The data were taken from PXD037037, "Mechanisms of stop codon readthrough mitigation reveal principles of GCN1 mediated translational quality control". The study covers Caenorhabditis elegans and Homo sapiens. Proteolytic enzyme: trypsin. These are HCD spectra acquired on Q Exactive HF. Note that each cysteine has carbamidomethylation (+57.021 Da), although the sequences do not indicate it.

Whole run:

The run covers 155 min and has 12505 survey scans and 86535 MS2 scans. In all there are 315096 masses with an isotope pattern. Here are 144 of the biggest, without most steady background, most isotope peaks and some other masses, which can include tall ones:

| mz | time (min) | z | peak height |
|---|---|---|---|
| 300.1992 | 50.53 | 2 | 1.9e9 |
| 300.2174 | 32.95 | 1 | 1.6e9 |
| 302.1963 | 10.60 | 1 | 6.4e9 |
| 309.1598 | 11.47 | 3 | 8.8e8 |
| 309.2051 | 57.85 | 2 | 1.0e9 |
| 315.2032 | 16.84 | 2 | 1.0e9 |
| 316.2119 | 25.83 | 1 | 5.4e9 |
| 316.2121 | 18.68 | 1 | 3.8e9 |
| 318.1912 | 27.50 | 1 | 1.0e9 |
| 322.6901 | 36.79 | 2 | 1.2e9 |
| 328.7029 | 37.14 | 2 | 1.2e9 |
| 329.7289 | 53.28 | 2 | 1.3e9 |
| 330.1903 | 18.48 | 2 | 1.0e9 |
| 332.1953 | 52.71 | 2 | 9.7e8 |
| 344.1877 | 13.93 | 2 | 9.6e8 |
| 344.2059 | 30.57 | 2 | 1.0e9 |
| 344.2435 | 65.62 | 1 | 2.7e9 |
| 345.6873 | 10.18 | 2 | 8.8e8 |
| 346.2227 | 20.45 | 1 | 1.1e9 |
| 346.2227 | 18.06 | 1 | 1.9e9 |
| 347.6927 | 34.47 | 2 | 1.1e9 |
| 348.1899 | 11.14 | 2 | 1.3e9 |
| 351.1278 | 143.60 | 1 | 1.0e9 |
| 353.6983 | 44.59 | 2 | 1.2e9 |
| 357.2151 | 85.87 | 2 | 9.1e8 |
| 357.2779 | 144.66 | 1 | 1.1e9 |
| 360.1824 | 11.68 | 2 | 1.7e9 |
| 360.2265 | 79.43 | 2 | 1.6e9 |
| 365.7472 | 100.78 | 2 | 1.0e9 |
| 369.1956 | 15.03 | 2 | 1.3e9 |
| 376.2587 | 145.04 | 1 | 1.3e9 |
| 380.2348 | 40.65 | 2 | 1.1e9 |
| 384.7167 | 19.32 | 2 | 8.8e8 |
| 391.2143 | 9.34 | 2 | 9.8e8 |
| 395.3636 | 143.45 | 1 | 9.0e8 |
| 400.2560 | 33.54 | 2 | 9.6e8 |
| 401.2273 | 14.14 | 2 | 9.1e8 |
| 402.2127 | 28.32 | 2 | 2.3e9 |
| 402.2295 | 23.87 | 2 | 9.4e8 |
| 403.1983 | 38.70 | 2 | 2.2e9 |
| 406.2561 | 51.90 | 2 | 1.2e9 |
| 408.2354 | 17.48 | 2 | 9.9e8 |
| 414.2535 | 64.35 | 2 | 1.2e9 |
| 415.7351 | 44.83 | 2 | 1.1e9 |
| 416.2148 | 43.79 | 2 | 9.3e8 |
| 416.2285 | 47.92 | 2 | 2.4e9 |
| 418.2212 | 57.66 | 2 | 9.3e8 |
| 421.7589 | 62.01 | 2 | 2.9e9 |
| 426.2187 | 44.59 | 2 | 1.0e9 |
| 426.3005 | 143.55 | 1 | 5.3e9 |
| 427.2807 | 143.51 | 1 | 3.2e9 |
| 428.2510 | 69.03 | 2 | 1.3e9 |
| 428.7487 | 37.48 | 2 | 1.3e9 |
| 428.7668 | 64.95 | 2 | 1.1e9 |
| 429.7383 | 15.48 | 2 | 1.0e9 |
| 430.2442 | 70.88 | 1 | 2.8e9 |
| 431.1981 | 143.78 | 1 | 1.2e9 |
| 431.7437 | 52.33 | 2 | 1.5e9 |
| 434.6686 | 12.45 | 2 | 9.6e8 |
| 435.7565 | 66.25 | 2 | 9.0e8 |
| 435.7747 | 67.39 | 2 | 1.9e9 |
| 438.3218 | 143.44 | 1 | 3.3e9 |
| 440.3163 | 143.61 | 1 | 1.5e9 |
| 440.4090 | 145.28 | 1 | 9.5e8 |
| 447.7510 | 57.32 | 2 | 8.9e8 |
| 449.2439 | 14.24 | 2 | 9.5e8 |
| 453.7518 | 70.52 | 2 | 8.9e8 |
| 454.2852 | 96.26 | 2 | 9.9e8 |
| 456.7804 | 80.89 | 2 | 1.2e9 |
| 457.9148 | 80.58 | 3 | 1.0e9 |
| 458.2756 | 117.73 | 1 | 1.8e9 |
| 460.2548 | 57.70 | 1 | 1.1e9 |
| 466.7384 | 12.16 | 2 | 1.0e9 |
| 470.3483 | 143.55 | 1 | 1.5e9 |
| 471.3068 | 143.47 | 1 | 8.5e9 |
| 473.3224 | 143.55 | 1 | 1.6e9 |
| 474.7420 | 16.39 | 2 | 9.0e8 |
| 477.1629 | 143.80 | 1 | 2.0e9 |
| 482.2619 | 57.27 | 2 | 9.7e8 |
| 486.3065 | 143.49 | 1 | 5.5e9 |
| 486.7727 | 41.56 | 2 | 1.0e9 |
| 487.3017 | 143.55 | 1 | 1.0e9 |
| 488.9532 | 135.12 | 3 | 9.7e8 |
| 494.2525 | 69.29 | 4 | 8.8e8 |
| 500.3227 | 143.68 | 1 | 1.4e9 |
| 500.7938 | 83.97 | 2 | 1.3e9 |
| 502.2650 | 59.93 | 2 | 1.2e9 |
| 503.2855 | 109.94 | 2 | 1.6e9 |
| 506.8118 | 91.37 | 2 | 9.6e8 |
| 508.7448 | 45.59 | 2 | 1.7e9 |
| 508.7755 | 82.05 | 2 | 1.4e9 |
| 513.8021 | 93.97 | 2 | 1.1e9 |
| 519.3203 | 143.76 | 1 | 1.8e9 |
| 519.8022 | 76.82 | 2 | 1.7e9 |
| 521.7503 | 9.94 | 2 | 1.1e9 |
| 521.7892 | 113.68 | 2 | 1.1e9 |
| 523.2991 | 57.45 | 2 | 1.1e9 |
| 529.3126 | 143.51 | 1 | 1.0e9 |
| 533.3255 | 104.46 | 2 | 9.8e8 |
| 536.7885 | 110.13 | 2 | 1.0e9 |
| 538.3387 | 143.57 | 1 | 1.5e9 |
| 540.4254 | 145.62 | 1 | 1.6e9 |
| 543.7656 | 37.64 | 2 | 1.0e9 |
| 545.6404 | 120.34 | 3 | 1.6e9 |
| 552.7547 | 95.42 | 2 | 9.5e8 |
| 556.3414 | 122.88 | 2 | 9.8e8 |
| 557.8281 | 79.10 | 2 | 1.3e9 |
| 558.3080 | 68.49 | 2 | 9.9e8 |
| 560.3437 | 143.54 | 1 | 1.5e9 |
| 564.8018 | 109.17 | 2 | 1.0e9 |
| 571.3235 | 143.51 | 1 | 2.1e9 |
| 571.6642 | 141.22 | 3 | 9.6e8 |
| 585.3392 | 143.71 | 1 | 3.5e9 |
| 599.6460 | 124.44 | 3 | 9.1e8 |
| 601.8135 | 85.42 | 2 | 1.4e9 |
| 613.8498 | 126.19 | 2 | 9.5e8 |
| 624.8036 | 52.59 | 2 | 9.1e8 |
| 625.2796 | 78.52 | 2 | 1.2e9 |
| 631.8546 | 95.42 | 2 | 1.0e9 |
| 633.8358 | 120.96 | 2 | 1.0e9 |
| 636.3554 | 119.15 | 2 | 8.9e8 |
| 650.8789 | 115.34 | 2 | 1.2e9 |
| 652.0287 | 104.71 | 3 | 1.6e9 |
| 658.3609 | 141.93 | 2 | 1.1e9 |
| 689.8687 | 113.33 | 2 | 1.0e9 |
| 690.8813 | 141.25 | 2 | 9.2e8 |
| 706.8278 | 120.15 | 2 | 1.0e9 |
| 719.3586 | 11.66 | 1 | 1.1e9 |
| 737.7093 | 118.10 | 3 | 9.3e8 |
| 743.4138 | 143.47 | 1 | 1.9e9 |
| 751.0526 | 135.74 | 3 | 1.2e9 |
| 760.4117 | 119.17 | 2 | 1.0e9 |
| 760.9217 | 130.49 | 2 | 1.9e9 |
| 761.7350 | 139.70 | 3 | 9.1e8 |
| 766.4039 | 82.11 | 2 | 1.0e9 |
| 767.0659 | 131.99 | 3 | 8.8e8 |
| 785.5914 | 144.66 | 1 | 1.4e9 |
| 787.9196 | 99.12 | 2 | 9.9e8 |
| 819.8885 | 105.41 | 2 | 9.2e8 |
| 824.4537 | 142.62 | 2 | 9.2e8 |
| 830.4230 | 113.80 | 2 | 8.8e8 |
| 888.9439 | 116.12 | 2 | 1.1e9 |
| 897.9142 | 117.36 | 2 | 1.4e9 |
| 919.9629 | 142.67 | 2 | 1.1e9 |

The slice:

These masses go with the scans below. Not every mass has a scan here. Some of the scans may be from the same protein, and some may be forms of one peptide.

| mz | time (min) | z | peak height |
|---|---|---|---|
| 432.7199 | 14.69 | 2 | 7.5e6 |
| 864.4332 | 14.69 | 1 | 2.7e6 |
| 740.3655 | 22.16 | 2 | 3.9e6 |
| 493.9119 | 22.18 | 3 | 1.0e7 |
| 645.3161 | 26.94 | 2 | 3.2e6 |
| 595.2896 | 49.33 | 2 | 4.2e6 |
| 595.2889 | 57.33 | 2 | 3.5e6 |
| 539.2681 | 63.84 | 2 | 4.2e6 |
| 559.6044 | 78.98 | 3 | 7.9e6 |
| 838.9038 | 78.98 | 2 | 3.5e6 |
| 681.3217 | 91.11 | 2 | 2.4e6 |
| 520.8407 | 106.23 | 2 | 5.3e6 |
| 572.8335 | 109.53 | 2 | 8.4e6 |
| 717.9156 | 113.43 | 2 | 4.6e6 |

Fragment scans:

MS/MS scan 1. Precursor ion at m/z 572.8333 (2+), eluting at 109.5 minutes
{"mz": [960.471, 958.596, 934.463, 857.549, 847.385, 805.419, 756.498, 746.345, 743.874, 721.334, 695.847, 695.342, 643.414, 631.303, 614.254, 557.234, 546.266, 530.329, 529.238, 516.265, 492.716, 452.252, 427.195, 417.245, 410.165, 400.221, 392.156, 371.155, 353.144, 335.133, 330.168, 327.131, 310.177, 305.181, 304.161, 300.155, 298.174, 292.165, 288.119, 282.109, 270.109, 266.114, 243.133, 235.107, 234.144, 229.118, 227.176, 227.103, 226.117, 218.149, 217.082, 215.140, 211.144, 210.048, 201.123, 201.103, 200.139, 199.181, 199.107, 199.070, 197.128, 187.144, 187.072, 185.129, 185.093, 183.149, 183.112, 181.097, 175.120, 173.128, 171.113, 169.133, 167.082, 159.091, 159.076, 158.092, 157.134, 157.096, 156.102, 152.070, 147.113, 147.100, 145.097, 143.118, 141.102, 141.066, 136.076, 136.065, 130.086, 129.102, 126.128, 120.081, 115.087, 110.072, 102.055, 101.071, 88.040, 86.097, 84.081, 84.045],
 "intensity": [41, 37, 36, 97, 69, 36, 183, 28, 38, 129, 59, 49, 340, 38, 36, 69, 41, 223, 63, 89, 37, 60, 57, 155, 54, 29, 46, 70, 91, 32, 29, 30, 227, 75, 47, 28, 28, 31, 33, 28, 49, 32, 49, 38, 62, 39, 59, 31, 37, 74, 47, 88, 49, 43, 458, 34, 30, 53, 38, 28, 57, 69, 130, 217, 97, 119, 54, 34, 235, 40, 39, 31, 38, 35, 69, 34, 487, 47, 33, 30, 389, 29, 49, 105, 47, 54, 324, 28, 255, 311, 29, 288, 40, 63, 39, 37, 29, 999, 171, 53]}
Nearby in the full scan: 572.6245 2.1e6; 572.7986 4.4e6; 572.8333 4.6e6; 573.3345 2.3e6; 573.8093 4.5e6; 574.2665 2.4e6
Putative peptide: ADTTLLIIER (confidence 99%)
Protein: Vacuolar protein sorting-associated protein 45 (vps-45, H2KYN0)
Labelled peaks: 84.045 [E-H2O immonium], 86.097 [L/I immonium], 88.040 [D immonium], 102.055 [E immonium], 158.092 [y_1-NH3], 159.076 [a_2], 175.120 [y_1], 187.072 [b_2], 270.109 [b_3-H2O], 288.119 [b_3], 304.161 [y_2], 371.155 [b_4-H2O], 400.221 [y_3-NH3], 417.245 [y_3], 530.329 [y_4], 643.414 [y_5], 756.498 [y_6], 857.549 [y_7], 958.596 [y_8]

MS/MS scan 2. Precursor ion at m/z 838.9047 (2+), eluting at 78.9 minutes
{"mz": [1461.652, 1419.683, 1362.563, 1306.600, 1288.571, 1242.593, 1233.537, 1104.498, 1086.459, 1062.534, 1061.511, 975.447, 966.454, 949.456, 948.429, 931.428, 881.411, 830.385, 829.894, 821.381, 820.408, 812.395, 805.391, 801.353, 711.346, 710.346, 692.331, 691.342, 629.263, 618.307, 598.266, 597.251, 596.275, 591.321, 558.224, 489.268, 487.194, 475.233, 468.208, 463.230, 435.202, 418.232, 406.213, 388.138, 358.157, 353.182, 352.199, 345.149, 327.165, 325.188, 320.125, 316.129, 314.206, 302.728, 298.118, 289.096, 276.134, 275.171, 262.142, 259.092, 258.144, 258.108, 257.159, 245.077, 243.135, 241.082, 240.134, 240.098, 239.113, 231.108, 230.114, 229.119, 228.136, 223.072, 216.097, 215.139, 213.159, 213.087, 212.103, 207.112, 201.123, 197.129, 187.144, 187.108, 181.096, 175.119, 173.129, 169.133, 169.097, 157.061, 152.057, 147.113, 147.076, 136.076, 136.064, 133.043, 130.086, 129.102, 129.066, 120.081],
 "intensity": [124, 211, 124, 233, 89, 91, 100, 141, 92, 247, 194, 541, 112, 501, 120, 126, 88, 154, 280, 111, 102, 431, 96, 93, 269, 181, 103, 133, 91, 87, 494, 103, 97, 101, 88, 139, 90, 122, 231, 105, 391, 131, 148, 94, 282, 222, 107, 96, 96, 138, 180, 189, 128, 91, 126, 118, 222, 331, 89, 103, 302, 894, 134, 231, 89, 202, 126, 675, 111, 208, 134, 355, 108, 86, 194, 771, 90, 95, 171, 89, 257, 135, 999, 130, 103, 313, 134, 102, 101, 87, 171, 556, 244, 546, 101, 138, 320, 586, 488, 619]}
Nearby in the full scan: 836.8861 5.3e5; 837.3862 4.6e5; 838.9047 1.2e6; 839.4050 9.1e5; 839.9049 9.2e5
Putative peptide: EQIDELHTIYCQK (confidence 99%)
Protein: Acyltransferase (CELE_Y53G8B.2, Q9N4S3)
Labelled peaks: 129.102 [y_1-H2O], 130.086 [y_1-NH3], 133.043 [C(cam) immonium], 136.076 [Y immonium], 147.113 [y_1], 187.144 [int(TI-CO)], 197.129 [int(TI-H2O)], 201.123 [int(ID-CO)], 215.139 [int(TI)], 229.119 [int(ID)], 230.114 [a_2], 239.113 [int(HT)], 240.098 [b_2-H2O], 241.082 [b_2-NH3], 243.135 [int(EL)], 245.077 [int(DE)], 257.159 [y_2-H2O], 258.108 [b_2], 258.144 [y_2-NH3], 275.171 [y_2], 289.096 [int(CQ)], 352.199 [int(LHT)], 353.182 [b_3-H2O], 435.202 [y_3], 468.208 [b_4-H2O], 475.233 [y_7++], 597.251 [b_5-H2O], 598.266 [y_4], 710.346 [y_11++], 711.346 [y_5], 812.395 [y_6], 829.894 [parent-H2O++], 830.385 [parent-NH3++], 948.429 [b_8-H2O], 949.456 [y_7], 966.454 [b_8], 1061.511 [b_9-H2O], 1062.534 [y_8], 1242.593 [b_10], 1306.600 [y_10], 1419.683 [y_11]

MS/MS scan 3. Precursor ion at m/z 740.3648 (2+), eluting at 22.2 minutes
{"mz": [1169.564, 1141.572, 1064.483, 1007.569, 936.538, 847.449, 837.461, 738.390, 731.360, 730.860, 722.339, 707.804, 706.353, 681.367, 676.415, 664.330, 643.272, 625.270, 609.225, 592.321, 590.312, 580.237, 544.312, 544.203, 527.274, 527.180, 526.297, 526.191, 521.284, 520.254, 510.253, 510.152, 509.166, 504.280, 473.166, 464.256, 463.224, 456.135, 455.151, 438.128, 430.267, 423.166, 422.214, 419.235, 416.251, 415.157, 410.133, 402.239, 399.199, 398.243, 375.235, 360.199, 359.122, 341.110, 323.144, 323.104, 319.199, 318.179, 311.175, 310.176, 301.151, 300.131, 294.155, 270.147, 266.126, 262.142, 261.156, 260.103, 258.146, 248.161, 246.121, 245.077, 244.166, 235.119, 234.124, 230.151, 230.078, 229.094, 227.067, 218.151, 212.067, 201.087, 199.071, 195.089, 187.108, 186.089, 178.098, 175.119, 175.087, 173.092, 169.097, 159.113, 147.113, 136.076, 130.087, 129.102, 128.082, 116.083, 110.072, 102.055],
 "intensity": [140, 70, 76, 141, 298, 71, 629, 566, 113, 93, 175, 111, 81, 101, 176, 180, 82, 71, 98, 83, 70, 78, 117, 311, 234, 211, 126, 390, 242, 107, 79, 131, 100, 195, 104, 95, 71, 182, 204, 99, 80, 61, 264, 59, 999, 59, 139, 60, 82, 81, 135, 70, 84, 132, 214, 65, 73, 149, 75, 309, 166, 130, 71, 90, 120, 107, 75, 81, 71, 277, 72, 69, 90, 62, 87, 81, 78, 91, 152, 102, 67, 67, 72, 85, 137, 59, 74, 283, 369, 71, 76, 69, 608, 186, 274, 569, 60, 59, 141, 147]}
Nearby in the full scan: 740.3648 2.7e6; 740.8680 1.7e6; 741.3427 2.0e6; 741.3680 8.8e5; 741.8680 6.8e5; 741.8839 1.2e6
Putative peptide: EDNNAVVGHQPATK (confidence 99%)
Protein: Small, acid-soluble spore protein gamma-type (CELE_F54B8.4, H9G342)
Labelled peaks: 102.055 [a_1], 110.072 [H immonium], 129.102 [y_1-H2O], 130.087 [y_1-NH3], 147.113 [y_1], 169.097 [int(PA)], 173.092 [int(AT)], 186.089 [int(NA)], 195.089 [int(GH)], 227.067 [b_2-H2O], 229.094 [int(NN)], 230.078 [int(DN)], 230.151 [y_2-H2O], 245.077 [b_2], 248.161 [y_2], 266.126 [int(HQ)], 270.147 [int(PAT)], 294.155 [int(VGH)], 300.131 [int(NNA)], 319.199 [y_3], 341.110 [b_3-H2O], 359.122 [b_3], 398.243 [y_4-H2O], 399.199 [int(NNAV)], 415.157 [int(DNNA)], 416.251 [y_4], 419.235 [y_8++], 422.214 [int(VGHQ)], 455.151 [b_4-H2O], 456.135 [b_4-NH3], 473.166 [b_4], 504.280 [y_10++], 526.191 [b_5-H2O], 526.297 [y_5-H2O], 527.180 [b_5-NH3], 544.203 [b_5], 544.312 [y_5], 625.270 [b_6-H2O], 643.272 [b_6], 681.367 [y_6], 731.360 [parent-H2O++], 738.390 [y_7], 837.461 [y_8], 936.538 [y_9], 1007.569 [y_10], 1064.483 [b_10]

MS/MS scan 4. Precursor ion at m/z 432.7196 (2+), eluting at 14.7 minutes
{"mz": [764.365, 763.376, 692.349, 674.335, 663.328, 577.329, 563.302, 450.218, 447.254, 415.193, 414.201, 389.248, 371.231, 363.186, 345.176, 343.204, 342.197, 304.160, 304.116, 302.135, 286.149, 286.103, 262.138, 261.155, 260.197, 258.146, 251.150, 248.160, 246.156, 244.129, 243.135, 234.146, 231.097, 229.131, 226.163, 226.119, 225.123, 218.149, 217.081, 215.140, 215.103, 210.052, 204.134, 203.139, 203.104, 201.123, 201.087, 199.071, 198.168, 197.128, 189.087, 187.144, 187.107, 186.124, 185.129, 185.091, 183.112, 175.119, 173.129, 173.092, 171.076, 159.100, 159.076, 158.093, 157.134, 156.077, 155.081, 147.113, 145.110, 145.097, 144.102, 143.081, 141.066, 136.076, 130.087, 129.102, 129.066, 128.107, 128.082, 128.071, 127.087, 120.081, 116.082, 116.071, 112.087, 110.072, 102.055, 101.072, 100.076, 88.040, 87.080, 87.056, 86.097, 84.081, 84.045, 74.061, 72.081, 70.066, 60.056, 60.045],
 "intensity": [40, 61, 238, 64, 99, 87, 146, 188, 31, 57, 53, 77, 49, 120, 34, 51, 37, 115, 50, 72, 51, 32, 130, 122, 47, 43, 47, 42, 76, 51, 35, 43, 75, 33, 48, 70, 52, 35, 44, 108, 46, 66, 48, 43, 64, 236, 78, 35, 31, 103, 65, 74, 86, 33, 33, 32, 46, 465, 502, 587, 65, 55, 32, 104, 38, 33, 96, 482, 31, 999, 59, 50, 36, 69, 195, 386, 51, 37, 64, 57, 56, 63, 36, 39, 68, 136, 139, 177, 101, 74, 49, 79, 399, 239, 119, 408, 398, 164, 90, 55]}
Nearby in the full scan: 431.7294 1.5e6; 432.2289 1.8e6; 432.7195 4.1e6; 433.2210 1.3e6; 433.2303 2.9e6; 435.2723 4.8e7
Putative peptide: TAELSTDK (confidence 99%)
Protein: Acyltransferase (CELE_Y53G8B.2, Q9N4S3)
Labelled peaks: 60.045 [S immonium], 74.061 [a_1], 84.045 [E-H2O immonium], 84.081 [K-NH3 immonium], 86.097 [L/I immonium], 88.040 [D immonium], 102.055 [E immonium], 129.102 [y_1-H2O], 130.087 [y_1-NH3], 145.097 [a_2], 147.113 [y_1], 155.081 [b_2-H2O], 173.092 [b_2], 244.129 [y_2-H2O], 262.138 [y_2], 286.103 [int(STD-H2O)], 302.135 [b_3], 304.116 [int(STD)], 345.176 [y_3-H2O], 363.186 [y_3], 450.218 [y_4], 563.302 [y_5], 674.335 [y_6-H2O], 692.349 [y_6], 763.376 [y_7]

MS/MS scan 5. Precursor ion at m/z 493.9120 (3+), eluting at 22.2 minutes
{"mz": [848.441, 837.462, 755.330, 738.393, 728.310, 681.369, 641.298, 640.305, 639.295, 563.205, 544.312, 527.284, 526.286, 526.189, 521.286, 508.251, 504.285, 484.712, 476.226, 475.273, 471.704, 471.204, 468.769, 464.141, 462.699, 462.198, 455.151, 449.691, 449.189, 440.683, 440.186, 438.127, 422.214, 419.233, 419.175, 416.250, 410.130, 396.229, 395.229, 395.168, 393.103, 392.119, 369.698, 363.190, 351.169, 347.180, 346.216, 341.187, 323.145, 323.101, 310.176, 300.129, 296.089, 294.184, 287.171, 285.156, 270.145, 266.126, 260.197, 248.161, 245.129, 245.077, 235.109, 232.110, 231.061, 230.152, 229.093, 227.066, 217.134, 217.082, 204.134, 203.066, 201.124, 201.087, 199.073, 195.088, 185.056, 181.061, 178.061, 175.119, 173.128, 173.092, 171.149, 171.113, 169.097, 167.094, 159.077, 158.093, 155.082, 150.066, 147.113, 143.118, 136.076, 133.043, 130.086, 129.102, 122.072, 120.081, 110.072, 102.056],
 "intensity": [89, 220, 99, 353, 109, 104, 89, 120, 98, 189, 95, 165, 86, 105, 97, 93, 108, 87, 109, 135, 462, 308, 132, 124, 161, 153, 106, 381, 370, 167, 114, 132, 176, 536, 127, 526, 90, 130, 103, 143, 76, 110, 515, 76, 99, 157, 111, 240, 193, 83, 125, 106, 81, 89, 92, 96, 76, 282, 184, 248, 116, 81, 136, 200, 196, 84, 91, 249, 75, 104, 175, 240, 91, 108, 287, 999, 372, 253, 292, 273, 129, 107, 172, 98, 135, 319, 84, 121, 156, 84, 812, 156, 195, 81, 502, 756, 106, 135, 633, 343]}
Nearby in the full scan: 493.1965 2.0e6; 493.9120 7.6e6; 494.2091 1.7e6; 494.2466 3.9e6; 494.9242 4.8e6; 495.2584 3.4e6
Same neutral mass as scan 3, at another charge and at about the same time. The peaks in common include that scan's y_2, y_4, y_5, y_6, y_7, y_8, y_8++ and y_10++.
Putative peptide: EDNNAVVGHQPATK (confidence 99%)
Protein: Small, acid-soluble spore protein gamma-type (CELE_F54B8.4, H9G342)
Labelled peaks: 102.056 [a_1], 110.072 [H immonium], 129.102 [y_1-H2O], 130.086 [y_1-NH3], 147.113 [y_1], 217.082 [a_2], 227.066 [b_2-H2O], 230.152 [y_2-H2O], 245.077 [b_2], 248.161 [y_2], 270.145 [int(PAT)], 285.156 [int(NAV)], 300.129 [int(NNA)], 323.145 [int(GHQ)], 341.187 [y_6++], 369.698 [y_7++], 416.250 [y_4], 419.233 [y_8++], 422.214 [int(VGHQ)], 455.151 [b_4-H2O], 468.769 [y_9++], 504.285 [y_10++], 526.189 [b_5-H2O], 527.284 [y_5-NH3], 544.312 [y_5], 681.369 [y_6], 738.393 [y_7], 837.462 [y_8]

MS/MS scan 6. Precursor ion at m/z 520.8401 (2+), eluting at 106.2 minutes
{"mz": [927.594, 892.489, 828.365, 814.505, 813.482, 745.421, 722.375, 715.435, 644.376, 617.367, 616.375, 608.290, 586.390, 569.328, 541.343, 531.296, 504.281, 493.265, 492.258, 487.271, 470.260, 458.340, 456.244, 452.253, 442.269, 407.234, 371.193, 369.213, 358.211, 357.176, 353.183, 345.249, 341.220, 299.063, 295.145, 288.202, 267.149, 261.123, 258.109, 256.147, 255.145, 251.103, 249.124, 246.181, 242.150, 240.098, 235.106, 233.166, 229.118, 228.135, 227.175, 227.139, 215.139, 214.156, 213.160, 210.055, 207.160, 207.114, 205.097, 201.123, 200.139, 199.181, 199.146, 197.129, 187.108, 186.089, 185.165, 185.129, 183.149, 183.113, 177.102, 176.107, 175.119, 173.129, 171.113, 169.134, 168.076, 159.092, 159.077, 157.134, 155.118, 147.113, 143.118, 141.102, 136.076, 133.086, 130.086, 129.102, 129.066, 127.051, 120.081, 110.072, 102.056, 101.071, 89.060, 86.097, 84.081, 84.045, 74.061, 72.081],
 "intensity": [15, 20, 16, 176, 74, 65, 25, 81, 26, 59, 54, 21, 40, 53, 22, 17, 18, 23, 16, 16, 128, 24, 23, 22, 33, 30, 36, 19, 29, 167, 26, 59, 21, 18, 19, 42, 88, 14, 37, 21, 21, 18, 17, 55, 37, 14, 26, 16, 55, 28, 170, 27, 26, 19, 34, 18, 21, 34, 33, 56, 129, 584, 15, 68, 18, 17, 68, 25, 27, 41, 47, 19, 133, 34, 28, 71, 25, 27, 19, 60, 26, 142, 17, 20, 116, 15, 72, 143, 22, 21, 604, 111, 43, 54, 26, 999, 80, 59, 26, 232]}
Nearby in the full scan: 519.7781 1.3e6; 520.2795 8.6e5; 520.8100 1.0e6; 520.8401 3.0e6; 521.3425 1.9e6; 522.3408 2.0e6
Putative peptide: LIVEQIVVK (confidence 98%)
Protein: Vitelline membrane outer layer protein 1 (CELE_Y57G11A.2, G5EBG1)
Labelled peaks: 72.081 [V immonium], 84.045 [E-H2O immonium], 84.081 [K-NH3 immonium], 86.097 [L/I immonium], 101.071 [Q immonium], 102.056 [E immonium], 129.102 [y_1-H2O], 130.086 [y_1-NH3], 147.113 [y_1], 199.181 [a_2], 227.175 [b_2], 246.181 [y_2], 341.220 [int(QIV)], 345.249 [y_3], 353.183 [int(EQI-H2O)], 357.176 [int(VEQ)], 371.193 [int(EQI)], 470.260 [int(IVEQ)], 586.390 [y_5], 715.435 [y_6], 814.505 [y_7], 927.594 [y_8]

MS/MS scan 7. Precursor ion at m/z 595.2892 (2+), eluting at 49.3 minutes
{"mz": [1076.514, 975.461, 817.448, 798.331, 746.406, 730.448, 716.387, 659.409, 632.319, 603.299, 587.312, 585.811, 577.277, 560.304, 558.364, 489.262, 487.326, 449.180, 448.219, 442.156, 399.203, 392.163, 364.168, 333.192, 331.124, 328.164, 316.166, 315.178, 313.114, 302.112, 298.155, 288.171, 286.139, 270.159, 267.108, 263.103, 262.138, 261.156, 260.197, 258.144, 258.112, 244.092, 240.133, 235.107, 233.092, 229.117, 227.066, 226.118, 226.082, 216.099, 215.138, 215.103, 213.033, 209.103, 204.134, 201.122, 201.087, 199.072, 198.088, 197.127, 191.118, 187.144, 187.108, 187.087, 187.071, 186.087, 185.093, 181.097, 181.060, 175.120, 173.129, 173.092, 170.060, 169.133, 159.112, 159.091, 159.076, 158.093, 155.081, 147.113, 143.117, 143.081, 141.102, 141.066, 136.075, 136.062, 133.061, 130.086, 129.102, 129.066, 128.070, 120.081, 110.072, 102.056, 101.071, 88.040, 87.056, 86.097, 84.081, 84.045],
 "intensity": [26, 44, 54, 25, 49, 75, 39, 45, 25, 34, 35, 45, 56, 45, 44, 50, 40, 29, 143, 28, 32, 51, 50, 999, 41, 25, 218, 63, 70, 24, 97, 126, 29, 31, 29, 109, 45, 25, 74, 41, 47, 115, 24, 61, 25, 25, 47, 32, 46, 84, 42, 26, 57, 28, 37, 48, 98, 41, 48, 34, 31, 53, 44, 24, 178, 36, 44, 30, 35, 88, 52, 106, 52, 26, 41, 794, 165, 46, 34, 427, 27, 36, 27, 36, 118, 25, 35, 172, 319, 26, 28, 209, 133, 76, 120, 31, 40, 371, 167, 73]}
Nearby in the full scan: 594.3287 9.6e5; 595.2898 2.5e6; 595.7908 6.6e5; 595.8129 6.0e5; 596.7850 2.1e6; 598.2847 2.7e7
Putative peptide: N[Deamidated]AGEASVANIDK (confidence 98%)
Protein: Succinate dehydrogenase [ubiquinone] flavoprotein subunit, mitochondrial (sdha-1, Q09508)
Labelled peaks: 84.045 [E-H2O immonium], 84.081 [K-NH3 immonium], 86.097 [L/I immonium], 87.056 [N immonium], 88.040 [a_1], 102.056 [E immonium], 129.102 [y_1-H2O], 130.086 [y_1-NH3], 147.113 [y_1], 159.076 [a_2], 187.071 [b_2], 216.099 [a_3], 226.082 [b_3-H2O], 227.066 [b_3-NH3], 240.133 [int(ASV-H2O)], 244.092 [b_3], 258.144 [int(ASV)], 262.138 [y_2], 489.262 [y_4], 560.304 [y_5], 746.406 [y_7], 798.331 [b_9-NH3], 817.448 [y_8]

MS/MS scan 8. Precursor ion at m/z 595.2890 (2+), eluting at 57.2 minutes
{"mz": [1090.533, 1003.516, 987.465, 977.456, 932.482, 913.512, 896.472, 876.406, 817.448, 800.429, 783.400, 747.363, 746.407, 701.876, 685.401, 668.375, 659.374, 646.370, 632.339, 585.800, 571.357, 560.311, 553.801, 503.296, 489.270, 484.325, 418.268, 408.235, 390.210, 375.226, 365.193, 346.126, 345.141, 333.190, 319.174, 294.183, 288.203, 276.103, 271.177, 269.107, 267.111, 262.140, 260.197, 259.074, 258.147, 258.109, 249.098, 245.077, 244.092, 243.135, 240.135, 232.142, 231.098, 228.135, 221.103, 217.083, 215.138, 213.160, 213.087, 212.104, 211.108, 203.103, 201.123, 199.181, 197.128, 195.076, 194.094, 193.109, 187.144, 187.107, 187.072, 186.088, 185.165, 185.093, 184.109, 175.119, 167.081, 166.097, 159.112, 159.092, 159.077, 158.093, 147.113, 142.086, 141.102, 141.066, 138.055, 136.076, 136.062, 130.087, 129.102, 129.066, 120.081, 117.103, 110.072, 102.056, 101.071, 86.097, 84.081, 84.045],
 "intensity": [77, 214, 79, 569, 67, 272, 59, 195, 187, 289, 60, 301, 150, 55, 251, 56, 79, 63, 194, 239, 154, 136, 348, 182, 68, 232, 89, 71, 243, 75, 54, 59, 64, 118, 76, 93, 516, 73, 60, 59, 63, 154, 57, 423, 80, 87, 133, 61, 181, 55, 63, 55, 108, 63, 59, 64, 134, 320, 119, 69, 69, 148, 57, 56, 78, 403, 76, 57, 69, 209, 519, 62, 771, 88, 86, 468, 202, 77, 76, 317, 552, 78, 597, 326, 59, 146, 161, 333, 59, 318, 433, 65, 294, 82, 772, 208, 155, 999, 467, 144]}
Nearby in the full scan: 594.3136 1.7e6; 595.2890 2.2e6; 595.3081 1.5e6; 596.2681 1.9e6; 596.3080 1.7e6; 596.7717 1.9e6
Same precursor as scan 7, but 8 min later. Recurring here: scan 7's b_2, b_3, y_1, y_2, y_4, y_5, y_7 and y_8.
Putative peptide: N[Deamidated]AGEASVANIDK (confidence 98%)
Protein: Succinate dehydrogenase [ubiquinone] flavoprotein subunit, mitochondrial (sdha-1, Q09508)
Labelled peaks: 84.045 [E-H2O immonium], 84.081 [K-NH3 immonium], 86.097 [L/I immonium], 102.056 [E immonium], 129.102 [y_1-H2O], 130.087 [y_1-NH3], 147.113 [y_1], 159.077 [a_2], 187.072 [b_2], 240.135 [int(ASV-H2O)], 244.092 [b_3], 258.109 [int(AGE)], 258.147 [int(ASV)], 262.140 [y_2], 345.141 [int(GEAS)], 365.193 [y_7-NH3++], 375.226 [y_3], 489.270 [y_4], 560.311 [y_5], 659.374 [y_6], 746.407 [y_7], 800.429 [y_8-NH3], 817.448 [y_8], 1003.516 [y_10]

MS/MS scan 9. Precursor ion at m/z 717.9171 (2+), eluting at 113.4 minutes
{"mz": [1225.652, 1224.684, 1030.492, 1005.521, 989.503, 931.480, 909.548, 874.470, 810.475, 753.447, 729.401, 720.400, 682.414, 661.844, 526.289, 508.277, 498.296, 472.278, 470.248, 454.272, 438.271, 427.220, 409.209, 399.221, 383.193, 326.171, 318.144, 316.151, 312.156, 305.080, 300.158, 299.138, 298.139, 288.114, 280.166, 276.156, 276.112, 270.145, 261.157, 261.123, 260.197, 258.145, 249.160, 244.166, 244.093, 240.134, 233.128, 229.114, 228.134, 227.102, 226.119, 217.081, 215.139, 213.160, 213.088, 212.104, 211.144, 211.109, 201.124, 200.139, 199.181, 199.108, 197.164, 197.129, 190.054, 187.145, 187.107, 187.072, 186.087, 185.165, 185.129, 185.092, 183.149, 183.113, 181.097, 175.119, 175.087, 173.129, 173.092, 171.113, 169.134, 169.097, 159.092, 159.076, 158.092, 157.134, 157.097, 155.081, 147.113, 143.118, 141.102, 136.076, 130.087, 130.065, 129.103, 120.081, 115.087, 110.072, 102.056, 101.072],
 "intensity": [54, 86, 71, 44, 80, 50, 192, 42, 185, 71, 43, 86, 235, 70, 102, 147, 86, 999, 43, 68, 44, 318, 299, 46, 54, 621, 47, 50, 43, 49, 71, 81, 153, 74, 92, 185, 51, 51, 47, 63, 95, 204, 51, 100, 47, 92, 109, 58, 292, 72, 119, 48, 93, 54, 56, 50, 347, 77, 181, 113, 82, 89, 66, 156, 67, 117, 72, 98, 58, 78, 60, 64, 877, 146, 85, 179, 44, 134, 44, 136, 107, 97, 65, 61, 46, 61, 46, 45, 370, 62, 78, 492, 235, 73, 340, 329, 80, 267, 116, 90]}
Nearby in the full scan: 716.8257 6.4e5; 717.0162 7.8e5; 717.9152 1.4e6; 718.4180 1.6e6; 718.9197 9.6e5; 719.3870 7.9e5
Putative peptide: PIDTVVGAPIPVEK (confidence 99%)
Protein: Acyltransferase (CELE_Y53G8B.2, Q9N4S3)
Labelled peaks: 102.056 [E immonium], 129.103 [y_1-H2O], 130.087 [y_1-NH3], 141.102 [int(AP-CO)], 147.113 [y_1], 157.097 [int(VG)], 169.097 [int(AP)], 169.134 [int(PV-CO)], 173.129 [int(TV-CO)], 183.113 [int(TV-H2O)], 183.149 [a_2], 197.129 [int(PV)], 201.124 [int(TV)], 211.144 [b_2], 217.081 [int(DT)], 226.119 [int(GAP)], 228.134 [int(VGA)], 258.145 [y_2-H2O], 276.156 [y_2], 298.139 [int(DTV-H2O)], 316.151 [int(DTV)], 326.171 [b_3], 399.221 [a_4], 409.209 [b_4-H2O], 427.220 [b_4], 472.278 [y_4], 498.296 [a_5], 508.277 [b_5-H2O], 526.289 [b_5], 682.414 [y_6], 753.447 [y_7], 810.475 [y_8], 909.548 [y_9], 1224.684 [y_12]

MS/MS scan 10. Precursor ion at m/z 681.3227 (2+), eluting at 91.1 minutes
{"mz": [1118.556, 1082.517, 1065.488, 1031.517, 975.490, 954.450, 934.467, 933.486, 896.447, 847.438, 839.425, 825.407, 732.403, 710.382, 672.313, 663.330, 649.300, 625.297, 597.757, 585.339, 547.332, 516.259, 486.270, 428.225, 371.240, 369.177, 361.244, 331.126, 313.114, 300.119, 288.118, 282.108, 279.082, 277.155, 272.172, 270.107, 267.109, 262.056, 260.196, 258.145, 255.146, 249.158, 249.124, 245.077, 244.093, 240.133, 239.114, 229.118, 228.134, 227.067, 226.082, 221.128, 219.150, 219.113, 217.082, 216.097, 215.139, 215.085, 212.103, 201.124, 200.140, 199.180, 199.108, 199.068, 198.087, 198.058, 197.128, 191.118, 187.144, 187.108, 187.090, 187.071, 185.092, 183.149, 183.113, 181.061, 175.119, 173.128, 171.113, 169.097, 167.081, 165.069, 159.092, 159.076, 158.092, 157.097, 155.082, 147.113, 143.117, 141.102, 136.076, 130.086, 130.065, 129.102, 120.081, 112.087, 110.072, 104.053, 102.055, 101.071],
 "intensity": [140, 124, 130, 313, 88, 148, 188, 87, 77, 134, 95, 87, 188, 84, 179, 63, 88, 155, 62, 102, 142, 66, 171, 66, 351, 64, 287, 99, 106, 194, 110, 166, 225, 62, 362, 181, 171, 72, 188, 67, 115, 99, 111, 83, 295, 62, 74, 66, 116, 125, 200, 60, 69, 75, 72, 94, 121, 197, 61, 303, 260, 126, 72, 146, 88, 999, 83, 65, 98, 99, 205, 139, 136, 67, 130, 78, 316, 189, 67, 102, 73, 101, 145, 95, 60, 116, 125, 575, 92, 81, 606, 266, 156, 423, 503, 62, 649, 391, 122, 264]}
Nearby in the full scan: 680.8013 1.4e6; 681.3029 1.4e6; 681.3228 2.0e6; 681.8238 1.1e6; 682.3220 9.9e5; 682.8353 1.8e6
Putative peptide: QDSPSDFVDVPR (confidence 99%)
Protein: Methionine synthase reductase (mtrr-1, Q17574)
Labelled peaks: 101.071 [a_1], 112.087 [R-NH3 immonium], 120.081 [F immonium], 158.092 [y_1-NH3], 175.119 [y_1], 216.097 [a_2], 226.082 [b_2-H2O], 227.067 [b_2-NH3], 244.093 [b_2], 255.146 [y_2-NH3], 272.172 [y_2], 282.108 [int(DSP-H2O)], 300.119 [int(DSP)], 313.114 [b_3-H2O], 331.126 [b_3], 371.240 [y_3], 486.270 [y_4], 516.259 [y_9++], 585.339 [y_5], 672.313 [parent-H2O++], 732.403 [y_6], 847.438 [y_7], 934.467 [y_8], 1031.517 [y_9], 1118.556 [y_10]

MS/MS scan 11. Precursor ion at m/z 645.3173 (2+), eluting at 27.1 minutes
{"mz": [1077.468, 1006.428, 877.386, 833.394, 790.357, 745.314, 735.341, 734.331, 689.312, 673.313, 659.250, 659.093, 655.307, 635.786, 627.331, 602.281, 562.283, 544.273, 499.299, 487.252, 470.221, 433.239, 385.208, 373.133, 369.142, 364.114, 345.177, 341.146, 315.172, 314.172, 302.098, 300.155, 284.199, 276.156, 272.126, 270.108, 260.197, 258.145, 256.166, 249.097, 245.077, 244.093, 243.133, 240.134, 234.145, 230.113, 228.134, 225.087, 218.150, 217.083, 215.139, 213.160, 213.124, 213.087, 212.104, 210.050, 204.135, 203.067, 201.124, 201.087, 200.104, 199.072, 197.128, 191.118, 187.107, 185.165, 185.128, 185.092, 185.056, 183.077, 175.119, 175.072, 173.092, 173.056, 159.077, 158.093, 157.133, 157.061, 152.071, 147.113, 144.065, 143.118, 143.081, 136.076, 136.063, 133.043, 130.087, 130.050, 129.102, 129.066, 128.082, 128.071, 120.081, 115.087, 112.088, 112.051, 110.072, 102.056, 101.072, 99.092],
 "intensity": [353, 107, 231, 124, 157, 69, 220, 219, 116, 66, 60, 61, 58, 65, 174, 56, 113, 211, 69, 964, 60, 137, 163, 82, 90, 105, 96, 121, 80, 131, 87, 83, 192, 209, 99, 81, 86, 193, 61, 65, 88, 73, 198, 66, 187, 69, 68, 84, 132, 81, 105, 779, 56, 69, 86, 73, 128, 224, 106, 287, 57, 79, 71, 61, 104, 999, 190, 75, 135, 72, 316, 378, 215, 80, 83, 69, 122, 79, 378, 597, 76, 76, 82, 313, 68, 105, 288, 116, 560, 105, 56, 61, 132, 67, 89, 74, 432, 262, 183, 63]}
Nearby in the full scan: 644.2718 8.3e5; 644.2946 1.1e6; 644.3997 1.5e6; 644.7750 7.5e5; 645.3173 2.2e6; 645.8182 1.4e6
Putative peptide: VLAESTSDPNEK (confidence 99%)
Protein: Methionine synthase reductase (mtrr-1, Q17574)
Labelled peaks: 102.056 [E immonium], 129.102 [y_1-H2O], 130.087 [y_1-NH3], 147.113 [y_1], 185.165 [a_2], 213.160 [b_2], 258.145 [y_2-H2O], 276.156 [y_2], 284.199 [b_3], 314.172 [int(LAE)], 341.146 [int(PNE)], 470.221 [y_4-NH3], 487.252 [y_4], 602.281 [y_5], 689.312 [y_6], 790.357 [y_7], 877.386 [y_8], 1006.428 [y_9], 1077.468 [y_10]

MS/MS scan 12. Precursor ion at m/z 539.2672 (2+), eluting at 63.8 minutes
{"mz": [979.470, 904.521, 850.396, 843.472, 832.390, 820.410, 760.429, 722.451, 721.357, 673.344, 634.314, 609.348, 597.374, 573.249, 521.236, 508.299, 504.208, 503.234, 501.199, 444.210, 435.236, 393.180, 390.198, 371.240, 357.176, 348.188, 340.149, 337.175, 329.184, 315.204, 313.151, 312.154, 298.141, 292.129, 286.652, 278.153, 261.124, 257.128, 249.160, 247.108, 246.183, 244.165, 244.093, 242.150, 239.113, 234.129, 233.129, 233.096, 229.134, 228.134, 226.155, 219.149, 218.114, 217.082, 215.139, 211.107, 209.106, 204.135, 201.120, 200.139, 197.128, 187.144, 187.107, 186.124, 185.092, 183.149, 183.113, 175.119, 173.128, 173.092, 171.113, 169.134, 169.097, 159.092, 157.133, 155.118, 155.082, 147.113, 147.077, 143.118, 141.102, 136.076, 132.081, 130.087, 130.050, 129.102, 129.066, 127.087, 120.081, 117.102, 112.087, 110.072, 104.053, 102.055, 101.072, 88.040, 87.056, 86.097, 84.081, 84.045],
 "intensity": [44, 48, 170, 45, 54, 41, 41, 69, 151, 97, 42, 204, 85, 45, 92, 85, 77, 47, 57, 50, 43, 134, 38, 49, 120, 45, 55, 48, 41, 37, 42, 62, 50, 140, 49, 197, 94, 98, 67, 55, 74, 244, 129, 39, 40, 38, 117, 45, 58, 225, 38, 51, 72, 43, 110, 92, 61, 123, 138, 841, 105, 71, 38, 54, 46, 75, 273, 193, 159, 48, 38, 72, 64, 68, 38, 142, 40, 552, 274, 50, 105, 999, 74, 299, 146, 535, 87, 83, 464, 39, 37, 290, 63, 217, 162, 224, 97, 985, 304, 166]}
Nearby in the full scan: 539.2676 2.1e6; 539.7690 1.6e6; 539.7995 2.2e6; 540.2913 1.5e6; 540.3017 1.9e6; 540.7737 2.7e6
Putative peptide: NLESIQDMK (confidence 99%)
Protein: Vacuolar protein sorting-associated protein 45 (vps-45, H2KYN0)
Labelled peaks: 84.045 [E-H2O immonium], 84.081 [K-NH3 immonium], 86.097 [L/I immonium], 87.056 [a_1], 88.040 [D immonium], 101.072 [Q immonium], 102.055 [E immonium], 104.053 [M immonium], 129.102 [y_1-H2O], 130.087 [y_1-NH3], 147.113 [y_1], 200.139 [a_2], 211.107 [b_2-NH3], 228.134 [b_2], 261.124 [y_4++], 278.153 [y_2], 329.184 [a_3], 340.149 [b_3-NH3], 357.176 [b_3], 393.180 [y_3], 444.210 [b_4], 503.234 [y_4-H2O], 504.208 [y_4-NH3], 521.236 [y_4], 634.314 [y_5], 721.357 [y_6], 832.390 [y_7-H2O], 850.396 [y_7]

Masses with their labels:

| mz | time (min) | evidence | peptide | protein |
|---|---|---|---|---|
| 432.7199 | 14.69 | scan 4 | TAELSTDK | Acyltransferase (Q9N4S3) |
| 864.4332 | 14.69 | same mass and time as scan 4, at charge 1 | TAELSTDK | Acyltransferase (Q9N4S3) |
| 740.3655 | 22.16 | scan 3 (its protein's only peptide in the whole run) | EDNNAVVGHQPATK | Small, acid-soluble spore protein gamma-type (H9G342) (rests on one peptide) |
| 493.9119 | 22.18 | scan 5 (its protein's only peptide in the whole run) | EDNNAVVGHQPATK | Small, acid-soluble spore protein gamma-type (H9G342) (rests on one peptide) |
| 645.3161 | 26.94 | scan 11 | VLAESTSDPNEK | mtrr-1 |
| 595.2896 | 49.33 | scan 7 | N[Deamidated]AGEASVANIDK | sdha-1 |
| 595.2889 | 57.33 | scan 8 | N[Deamidated]AGEASVANIDK | sdha-1 |
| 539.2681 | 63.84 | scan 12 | NLESIQDMK | vps-45 |
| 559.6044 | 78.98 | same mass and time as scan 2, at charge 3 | EQIDELHTIYCQK | Acyltransferase (Q9N4S3) |
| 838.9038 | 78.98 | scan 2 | EQIDELHTIYCQK | Acyltransferase (Q9N4S3) |
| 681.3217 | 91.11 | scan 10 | QDSPSDFVDVPR | mtrr-1 |
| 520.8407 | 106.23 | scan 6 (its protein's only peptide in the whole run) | LIVEQIVVK | Vitelline membrane outer layer protein 1 (G5EBG1) (rests on one peptide) |
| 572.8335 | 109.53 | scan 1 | ADTTLLIIER | vps-45 |
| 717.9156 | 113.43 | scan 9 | PIDTVVGAPIPVEK | Acyltransferase (Q9N4S3) |

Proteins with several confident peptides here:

- Scans 1 and 12: 2 peptides of Vacuolar protein sorting-associated protein 45 (vps-45, H2KYN0). These scans cover residues 209-218 and 295-303 of its 547 residues.
- Scans 2, 4 and 9: 3 peptides of Acyltransferase (CELE_Y53G8B.2, Q9N4S3). These scans cover residues 99-106, 285-298 and 305-317 of its 340 residues.
- Scans 10 and 11: 2 peptides of Methionine synthase reductase (mtrr-1, Q17574). These scans cover residues 391-402 and 554-565 of its 682 residues.